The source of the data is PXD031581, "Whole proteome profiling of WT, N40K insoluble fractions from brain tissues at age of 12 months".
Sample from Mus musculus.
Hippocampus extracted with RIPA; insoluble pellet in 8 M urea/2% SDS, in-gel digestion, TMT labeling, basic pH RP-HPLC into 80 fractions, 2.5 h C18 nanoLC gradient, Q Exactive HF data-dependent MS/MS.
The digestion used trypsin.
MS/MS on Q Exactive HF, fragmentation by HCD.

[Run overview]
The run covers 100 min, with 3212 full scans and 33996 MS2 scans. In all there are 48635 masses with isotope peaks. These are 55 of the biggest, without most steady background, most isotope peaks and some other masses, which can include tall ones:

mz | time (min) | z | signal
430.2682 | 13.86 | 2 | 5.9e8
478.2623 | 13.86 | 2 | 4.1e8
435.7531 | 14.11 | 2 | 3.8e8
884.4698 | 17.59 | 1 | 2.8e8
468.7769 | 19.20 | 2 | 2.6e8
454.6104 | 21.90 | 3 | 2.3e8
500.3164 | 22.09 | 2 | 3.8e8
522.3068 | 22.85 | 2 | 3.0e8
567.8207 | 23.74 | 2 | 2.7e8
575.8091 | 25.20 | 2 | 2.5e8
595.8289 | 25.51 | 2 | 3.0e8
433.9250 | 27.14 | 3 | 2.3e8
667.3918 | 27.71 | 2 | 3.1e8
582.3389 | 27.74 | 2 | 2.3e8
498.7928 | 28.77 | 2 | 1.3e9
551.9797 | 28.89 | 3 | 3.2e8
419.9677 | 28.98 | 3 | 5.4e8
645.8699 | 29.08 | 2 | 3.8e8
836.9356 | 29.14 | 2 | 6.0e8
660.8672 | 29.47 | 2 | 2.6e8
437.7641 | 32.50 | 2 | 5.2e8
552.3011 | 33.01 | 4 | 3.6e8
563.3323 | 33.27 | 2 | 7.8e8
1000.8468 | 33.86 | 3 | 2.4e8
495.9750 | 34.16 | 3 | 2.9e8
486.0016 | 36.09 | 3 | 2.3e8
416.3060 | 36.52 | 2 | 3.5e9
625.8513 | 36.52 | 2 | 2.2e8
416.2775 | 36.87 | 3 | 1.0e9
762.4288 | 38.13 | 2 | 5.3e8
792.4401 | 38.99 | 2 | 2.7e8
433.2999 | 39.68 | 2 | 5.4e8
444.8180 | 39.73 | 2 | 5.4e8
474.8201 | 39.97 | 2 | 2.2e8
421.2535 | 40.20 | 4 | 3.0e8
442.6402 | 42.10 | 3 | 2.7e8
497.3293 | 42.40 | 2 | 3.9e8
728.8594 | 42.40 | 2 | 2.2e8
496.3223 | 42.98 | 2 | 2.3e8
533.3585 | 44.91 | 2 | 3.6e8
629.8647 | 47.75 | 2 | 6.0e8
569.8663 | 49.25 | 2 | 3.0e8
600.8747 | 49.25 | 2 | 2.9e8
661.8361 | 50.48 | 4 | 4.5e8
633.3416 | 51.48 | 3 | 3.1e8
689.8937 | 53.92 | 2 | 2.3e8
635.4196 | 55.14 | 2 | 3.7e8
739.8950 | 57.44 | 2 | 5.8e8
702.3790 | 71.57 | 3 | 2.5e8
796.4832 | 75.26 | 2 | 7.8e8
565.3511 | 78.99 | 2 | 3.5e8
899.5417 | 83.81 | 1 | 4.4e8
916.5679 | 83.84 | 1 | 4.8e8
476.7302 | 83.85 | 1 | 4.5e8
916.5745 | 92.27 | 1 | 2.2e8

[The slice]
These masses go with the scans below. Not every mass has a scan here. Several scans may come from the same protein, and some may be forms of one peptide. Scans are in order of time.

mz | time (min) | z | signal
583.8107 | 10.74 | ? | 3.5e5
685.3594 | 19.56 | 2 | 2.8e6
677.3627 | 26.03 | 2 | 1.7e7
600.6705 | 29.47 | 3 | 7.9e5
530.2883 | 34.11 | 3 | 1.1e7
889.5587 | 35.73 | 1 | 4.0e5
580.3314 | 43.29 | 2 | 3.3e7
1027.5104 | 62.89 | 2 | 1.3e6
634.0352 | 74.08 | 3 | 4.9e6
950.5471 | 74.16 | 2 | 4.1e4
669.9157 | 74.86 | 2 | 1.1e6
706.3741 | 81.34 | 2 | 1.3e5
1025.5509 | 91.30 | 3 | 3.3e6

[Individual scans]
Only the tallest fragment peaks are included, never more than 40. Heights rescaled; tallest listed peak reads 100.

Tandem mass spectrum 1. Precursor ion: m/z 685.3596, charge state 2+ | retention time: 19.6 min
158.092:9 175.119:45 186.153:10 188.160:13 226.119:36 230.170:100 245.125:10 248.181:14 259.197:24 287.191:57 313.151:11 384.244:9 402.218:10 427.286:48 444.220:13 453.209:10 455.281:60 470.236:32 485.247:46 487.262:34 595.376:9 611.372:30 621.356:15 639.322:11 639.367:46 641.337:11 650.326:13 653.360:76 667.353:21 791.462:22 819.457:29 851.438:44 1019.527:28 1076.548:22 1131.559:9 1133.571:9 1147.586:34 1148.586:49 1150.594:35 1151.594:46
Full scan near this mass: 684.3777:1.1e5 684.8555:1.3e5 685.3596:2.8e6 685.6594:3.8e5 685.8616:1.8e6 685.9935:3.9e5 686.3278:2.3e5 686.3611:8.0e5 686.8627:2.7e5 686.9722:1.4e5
Fragment matches:
y1 +R	175.119
y4 +PQS	487.262
b1 +(+229.16)-G	287.191
b2 +P	384.244
b3 +A	455.281
b5 +PS	639.367
y1-NH3	158.092
y2-NH3	245.125
y4-NH3	470.236
y6-CH4SO	667.353
y8-CH4SO	851.438
y10-CH4SO	1019.527
b5-H2O	621.356
b7-CH4SO	819.457
a1	259.197
a3	427.286
a5	611.372
prec-CH4SO++	653.360
int(PQS)	313.151
tag ion	230.170
Putative peptide: (+229.16)-GPAPSPM(+15.99)PQSR (confidence 99%)
Protein: Spectrin beta chain (Sptbn2, Q68FG2)

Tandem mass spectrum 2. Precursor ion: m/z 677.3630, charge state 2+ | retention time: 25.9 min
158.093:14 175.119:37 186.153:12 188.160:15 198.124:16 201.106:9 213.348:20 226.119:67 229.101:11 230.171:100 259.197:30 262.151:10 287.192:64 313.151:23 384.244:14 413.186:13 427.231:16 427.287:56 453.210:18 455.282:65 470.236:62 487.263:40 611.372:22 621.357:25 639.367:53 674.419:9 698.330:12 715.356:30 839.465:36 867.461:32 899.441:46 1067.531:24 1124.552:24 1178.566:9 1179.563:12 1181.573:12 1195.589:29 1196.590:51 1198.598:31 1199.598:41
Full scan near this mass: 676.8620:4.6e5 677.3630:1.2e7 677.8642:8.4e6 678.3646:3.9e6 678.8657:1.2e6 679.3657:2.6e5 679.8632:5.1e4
Relative to scan 1, the neutral mass is about 15.99 Da lighter. The peaks in common include scan 1's b1, b2, b3, b5, y1 and y4.
Fragment matches:
y1 +R	175.119
y2 +S	262.151
y4 +PQ	487.263
y6 +PM	715.356
y8 +PS	899.441
y10 +PA	1067.531
b1 +(+229.16)-G	287.192
b2 +P	384.244
b3 +A	455.282
b5 +PS	639.367
b7 +PM	867.461
y1-NH3	158.093
y4-NH3	470.236
y6-NH3	698.330
b5-H2O	621.357
a1	259.197
a3	427.287
a5	611.372
a7	839.465
int(PQ-CO)	198.124
int(PM-CO)	201.106
int(PQ)	226.119
int(PM)	229.101
int(PQS)	313.151
int(PSPM)	413.186
tag ion	230.171
Putative peptide: (+229.16)-GPAPSPMPQSR (confidence 99%)
Protein: Spectrin beta chain (Sptbn2, Q68FG2)

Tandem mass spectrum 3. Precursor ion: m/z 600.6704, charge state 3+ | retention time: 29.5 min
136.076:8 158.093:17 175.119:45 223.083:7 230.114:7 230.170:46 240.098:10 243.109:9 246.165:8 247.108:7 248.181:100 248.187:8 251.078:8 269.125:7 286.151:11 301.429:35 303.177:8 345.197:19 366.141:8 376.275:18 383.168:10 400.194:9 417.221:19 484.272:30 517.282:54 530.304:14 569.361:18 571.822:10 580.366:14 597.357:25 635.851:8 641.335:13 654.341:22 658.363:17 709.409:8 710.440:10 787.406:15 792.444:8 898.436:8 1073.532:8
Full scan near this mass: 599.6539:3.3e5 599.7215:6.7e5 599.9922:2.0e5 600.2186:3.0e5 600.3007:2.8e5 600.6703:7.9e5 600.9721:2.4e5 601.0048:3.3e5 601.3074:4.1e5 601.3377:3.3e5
Fragment matches:
y1 +R	175.119
y2 +Q	303.177
y3 +N	417.221
y4 +L	530.304
y5 +Q	658.363
y6 +E	787.406
y9 +GTQ	1073.532
b1 +(+229.16)-D	345.197
b8++	571.822
b9++ +Q	635.851
y1-NH3	158.093
y2-NH3	286.151
y3-NH3	400.194
y5-NH3	641.335
y7-NH3	898.436
b2-NH3	484.272
b3-NH3	597.357
b4-NH3	710.440
int(TQ)	230.114
int(NQ)	243.109
tag ion	230.170
Putative peptide: (+229.16)-DRIIGTQEQLNQR (confidence 99%)
Protein: Spectrin beta chain (Sptbn2, Q68FG2)

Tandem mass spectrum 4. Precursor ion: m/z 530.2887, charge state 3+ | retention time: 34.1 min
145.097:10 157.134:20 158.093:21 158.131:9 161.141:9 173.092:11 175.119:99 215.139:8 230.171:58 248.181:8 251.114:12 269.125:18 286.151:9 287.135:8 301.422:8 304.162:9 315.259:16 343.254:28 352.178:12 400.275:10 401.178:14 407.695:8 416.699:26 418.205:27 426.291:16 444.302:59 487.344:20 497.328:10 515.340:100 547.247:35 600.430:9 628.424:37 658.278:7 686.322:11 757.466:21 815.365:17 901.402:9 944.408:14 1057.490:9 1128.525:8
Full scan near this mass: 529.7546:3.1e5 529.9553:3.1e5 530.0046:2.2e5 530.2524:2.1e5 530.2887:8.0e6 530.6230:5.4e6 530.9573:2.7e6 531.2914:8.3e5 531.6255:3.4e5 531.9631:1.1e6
Fragment matches:
y1 +R	175.119
y2 +E	304.162
y3 +N	418.205
y4 +E	547.247
y5++ +R	352.178
y6++ +E	416.699
b1 +(+229.16)-L	343.254
b2 +T	444.302
b3 +A	515.340
b4 +L	628.424
b5 +E	757.466
y1-NH3	158.093
y2-H2O	286.151
y2-NH3	287.135
y3-NH3	401.178
y5-NH3	686.322
y6-NH3	815.365
y6-H2O++	407.695
y7-NH3	944.408
y8-NH3	1057.490
y9-NH3	1128.525
b2-H2O	426.291
b3-H2O	497.328
a1	315.259
a3	487.344
a4	600.430
int(TA-CO)	145.097
int(TA)	173.092
tag ion	230.171
Putative peptide: (+229.16)-LTALEERENER (confidence 99%)
Protein: Spectrin beta chain (Sptbn2, Q68FG2)

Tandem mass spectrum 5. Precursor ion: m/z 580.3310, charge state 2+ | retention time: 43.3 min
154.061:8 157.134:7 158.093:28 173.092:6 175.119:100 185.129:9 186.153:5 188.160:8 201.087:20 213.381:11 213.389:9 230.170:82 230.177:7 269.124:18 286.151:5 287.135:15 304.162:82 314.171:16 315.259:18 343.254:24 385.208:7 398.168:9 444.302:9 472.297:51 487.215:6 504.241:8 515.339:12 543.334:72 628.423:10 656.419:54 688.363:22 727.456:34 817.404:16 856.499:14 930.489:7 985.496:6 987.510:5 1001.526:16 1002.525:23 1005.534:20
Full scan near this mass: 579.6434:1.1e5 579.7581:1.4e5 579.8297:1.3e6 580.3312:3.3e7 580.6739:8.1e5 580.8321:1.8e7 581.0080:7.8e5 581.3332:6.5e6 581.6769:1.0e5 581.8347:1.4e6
Fragment matches:
y1 +R	175.119
y2 +E	304.162
y4 +AE	504.241
y6 +AL	688.363
y7 +E	817.404
b1 +(+229.16)-L	343.254
b2 +E	472.297
b3 +A	543.334
b4 +L	656.419
b5 +A	727.456
b6 +E	856.499
y1-NH3	158.093
y2-H2O	286.151
y2-NH3	287.135
y4-NH3	487.215
a1	315.259
a2	444.302
a3	515.339
a4	628.423
int(AL-CO)	157.134
int(EA-CO)	173.092
int(AL)	185.129
int(EA)	201.087
int(EAL)	314.171
int(EALA)	385.208
tag ion	230.170
Putative peptide: (+229.16)-LEALAEER (confidence 99%)
Protein: Spectrin beta chain (Sptbn2, Q68FG2)

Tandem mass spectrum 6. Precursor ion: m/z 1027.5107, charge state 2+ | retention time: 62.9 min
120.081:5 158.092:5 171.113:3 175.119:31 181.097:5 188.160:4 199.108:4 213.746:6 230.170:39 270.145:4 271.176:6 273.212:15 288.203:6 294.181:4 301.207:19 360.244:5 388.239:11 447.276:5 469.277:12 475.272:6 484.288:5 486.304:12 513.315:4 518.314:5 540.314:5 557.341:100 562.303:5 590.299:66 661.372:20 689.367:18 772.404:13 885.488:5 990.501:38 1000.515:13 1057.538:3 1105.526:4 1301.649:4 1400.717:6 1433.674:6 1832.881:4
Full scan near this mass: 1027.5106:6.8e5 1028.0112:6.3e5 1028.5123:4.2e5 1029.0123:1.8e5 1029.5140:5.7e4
Fragment matches:
y1 +R	175.119
y2 +L	288.203
y4 +PT	486.304
y5 +A	557.341
y10	990.501
y11 +N(+0.98)	1105.526
b1 +(+229.16)-A	301.207
b2 +S	388.239
b3 +S	475.272
b4 +D	590.299
b5 +V	689.367
y1-NH3	158.092
y2-NH3	271.176
y4-NH3	469.277
y5-NH3	540.314
y13-CH4SO	1301.649
y14-CH4SO	1400.717
b6-CH4SO	772.404
b7-CH4SO	885.488
b8-CH4SO	1000.515
b9-CH4SO	1057.538
b13-CH4SO	1433.674
a1	273.212
a2	360.244
a3	447.276
a4	562.303
a5	661.372
int(PT-CO)	171.113
int(PT-H2O)	181.097
int(PT)	199.108
int(APT)	270.145
immonium F	120.081
tag ion	230.170
Putative peptide: (+229.16)-ASSDVM(+15.99)LN(+0.98)GFGGDAPTLR (confidence 99%)
Protein: Ankyrin-2 (Ank2, Q8C8R3)

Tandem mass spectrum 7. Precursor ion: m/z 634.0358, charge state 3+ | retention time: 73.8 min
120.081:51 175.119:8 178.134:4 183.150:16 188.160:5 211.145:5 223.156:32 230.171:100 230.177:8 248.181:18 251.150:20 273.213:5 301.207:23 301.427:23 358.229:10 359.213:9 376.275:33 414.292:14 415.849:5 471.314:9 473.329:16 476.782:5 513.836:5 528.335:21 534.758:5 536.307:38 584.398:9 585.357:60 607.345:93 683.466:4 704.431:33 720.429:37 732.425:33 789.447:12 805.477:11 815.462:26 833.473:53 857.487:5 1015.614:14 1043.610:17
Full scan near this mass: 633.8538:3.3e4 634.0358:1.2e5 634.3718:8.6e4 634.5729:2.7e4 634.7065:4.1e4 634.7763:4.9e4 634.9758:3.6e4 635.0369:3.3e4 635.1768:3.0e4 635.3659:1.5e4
Fragment matches:
y1 +K(+229.16)	376.275
y2 +C(+57.02)	536.307
y3 +A	607.345
y4 +I	720.429
y5 +H	857.487
b1 +(+229.16)-A	301.207
b2 +L	414.292
b3 +N	528.335
b4 +G	585.357
b5 +F	732.425
b6 +T	833.473
b8 +PL	1043.610
b6-H2O	815.462
a1	273.213
a5	704.431
a6	805.477
a8	1015.614
int(PL-CO)	183.150
int(PL)	211.145
int(LH-CO)	223.156
int(LH)	251.150
immonium F	120.081
tag ion	230.171
Putative peptide: (+229.16)-ALNGFTPLHIAC(+57.02)K(+229.16) (confidence 99%)
Protein: Ankyrin-2 (Ank2, Q8C8R3) (or a close relative)

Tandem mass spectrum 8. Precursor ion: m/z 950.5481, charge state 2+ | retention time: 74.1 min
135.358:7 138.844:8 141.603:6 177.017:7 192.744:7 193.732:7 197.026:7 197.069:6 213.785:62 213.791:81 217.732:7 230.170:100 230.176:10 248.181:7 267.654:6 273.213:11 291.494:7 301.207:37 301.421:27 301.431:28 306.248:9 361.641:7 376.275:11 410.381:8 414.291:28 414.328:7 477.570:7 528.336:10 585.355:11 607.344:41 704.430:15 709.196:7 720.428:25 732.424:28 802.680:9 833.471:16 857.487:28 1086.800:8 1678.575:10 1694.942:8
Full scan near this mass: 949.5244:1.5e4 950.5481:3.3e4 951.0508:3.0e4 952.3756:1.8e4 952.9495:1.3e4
Same neutral mass as scan 7, at another charge and at about the same time. Shared peaks include scan 7's b3, b4, b5, b6, y1, y3, y4 and y5.
Fragment matches:
y1 +K(+229.16)	376.275
y3 +AC(+57.02)	607.344
y4 +I	720.428
y5 +H	857.487
b1 +(+229.16)-A	301.207
b2 +L	414.291
b3 +N	528.336
b4 +G	585.355
b5 +F	732.424
b6 +T	833.471
a1	273.213
a5	704.430
tag ion	230.170
Putative peptide: (+229.16)-ALNGFTPLHIAC(+57.02)K(+229.16) (confidence 99%)
Protein: Ankyrin-2 (Ank2, Q8C8R3) (or a close relative)

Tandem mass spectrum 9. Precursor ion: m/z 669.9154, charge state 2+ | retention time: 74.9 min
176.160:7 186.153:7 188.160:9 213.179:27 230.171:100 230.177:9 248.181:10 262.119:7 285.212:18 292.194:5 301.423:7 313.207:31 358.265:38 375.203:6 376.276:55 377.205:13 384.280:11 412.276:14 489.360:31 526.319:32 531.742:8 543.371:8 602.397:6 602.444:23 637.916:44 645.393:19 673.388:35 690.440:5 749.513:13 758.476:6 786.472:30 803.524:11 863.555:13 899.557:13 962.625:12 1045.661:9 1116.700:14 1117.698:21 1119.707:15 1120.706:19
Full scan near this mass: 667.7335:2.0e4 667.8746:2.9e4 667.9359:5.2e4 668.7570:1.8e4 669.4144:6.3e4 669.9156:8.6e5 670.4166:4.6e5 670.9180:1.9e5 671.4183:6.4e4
Fragment matches:
y1 +K(+229.16)	376.276
y2 +L	489.360
y3 +L	602.444
y4 +F	749.513
y5 +N	863.555
y6 +V	962.625
b1 +(+229.16)-M(+15.99)	377.205
y1-H2O	358.265
b2-CH4SO	412.276
b3-CH4SO	526.319
b4-CH4SO	673.388
b5-CH4SO	786.472
b6-CH4SO	899.557
prec-CH4SO++	637.916
int(NFL)	375.203
tag ion	230.171
Putative peptide: (+229.16)-M(+15.99)VNFLLK(+229.16) (confidence 99%)
Protein: Ankyrin-2 (Ank2, Q8C8R3)

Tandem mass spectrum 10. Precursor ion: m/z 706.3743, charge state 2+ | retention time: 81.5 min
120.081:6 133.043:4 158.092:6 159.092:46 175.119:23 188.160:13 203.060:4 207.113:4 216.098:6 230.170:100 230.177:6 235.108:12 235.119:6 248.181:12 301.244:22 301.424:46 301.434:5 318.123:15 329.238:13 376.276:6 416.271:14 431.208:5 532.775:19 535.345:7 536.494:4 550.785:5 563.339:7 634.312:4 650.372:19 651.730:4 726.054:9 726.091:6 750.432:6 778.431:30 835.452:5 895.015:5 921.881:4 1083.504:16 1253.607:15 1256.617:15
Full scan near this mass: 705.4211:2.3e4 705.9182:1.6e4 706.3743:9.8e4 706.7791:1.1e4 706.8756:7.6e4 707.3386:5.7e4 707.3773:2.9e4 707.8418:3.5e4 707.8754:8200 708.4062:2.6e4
Fragment matches:
y1 +R	175.119
y4 +WLC(+57.02)	634.312
y8	1083.504
b1 +(+229.16)-V	329.238
b2 +S	416.271
b3 +F	563.339
b4 +S	650.372
b5 +Q	778.431
y1-NH3	158.092
y2-NH3	318.123
y3-NH3	431.208
a1	301.244
a3	535.345
a5	750.432
int(SF-CO)	207.113
int(SQ)	216.098
int(SF)	235.108
immonium F	120.081
immonium C(cam)	133.043
immonium W	159.092
tag ion	230.170
Putative peptide: (+229.16)-VSFSQWLC(+57.02)R (confidence 99%)
Protein: FAD-linked sulfhydryl oxidase ALR (Gfer, P56213)

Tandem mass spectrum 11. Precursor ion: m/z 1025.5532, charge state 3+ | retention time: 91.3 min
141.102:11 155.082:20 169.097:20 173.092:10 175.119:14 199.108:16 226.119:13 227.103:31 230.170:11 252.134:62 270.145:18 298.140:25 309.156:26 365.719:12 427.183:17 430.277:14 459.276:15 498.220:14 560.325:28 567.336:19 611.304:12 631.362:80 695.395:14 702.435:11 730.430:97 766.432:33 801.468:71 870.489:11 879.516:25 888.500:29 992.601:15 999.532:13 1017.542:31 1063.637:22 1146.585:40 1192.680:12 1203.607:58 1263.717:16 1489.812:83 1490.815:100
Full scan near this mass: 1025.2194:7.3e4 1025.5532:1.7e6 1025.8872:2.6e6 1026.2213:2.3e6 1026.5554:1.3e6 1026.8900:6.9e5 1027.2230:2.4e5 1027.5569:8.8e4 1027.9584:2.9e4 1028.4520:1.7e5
Fragment matches:
y1 +R	175.119
y4 +AAL	430.277
y5 +H	567.336
y6 +Q	695.395
y7 +A	766.432
y8 +L	879.516
y9 +L	992.601
y10 +A	1063.637
y11 +E	1192.680
y12 +A	1263.717
y14 +PE	1489.812
b2 +(+229.16)-TQ	459.276
b3 +T	560.325
b4 +A	631.362
b5 +V	730.430
b6 +A	801.468
b7 +S	888.500
b8 +E	1017.542
b9 +E	1146.585
b10 +G	1203.607
b7-H2O	870.489
b8-H2O	999.532
a5	702.435
int(PA-CO)	141.102
int(GP)	155.082
int(PA)	169.097
int(TA)	173.092
int(PE-CO)	199.108
int(GPA)	226.119
int(PE)	227.103
int(PAT-H2O)	252.134
int(PAT)	270.145
int(PEA)	298.140
int(PEAE)	427.183
int(PEAEA)	498.220
int(PEAEAL)	611.304
tag ion	230.170
y14 isotope	1490.815
Putative peptide: (+229.16)-TQTAVASEEGPATLPEAEALLAQHAALR (confidence 99%)
Protein: Spectrin beta chain (Sptbn2, Q68FG2)

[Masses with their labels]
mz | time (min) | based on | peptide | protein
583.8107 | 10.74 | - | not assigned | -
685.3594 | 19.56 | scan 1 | (+229.16)-GPAPSPM(+15.99)PQSR | Sptbn2
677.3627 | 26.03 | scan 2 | (+229.16)-GPAPSPMPQSR | Sptbn2
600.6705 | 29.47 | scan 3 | (+229.16)-DRIIGTQEQLNQR | Sptbn2
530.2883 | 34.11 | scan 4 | (+229.16)-LTALEERENER | Sptbn2
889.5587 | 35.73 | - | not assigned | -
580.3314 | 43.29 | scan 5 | (+229.16)-LEALAEER | Sptbn2
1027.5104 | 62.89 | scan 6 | (+229.16)-ASSDVM(+15.99)LN(+0.98)GFGGDAPTLR | Ank2
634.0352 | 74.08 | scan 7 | (+229.16)-ALNGFTPLHIAC(+57.02)K(+229.16) | Ank2 (or a close relative)
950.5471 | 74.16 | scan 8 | (+229.16)-ALNGFTPLHIAC(+57.02)K(+229.16) | Ank2 (or a close relative)
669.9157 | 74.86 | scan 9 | (+229.16)-M(+15.99)VNFLLK(+229.16) | Ank2
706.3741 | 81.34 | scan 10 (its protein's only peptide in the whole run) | (+229.16)-VSFSQWLC(+57.02)R | Gfer (rests on one peptide)
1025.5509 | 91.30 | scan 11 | (+229.16)-TQTAVASEEGPATLPEAEALLAQHAALR | Sptbn2

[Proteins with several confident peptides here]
- Scans 1, 2, 3, 4, 5 and 11: 5 peptides of Spectrin beta chain (Sptbn2, Q68FG2). These scans cover residues 732-739, 927-939, 1084-1111, 2075-2085 and 2188-2198 of its 2388 residues.
- Scans 6, 7, 8 and 9: 3 peptides of Ankyrin-2 (Ank2, Q8C8R3). These scans cover residues 395-407, 743-749 and 1209-1226 of its 3898 residues. 1 of the peptides could also come from a close relative.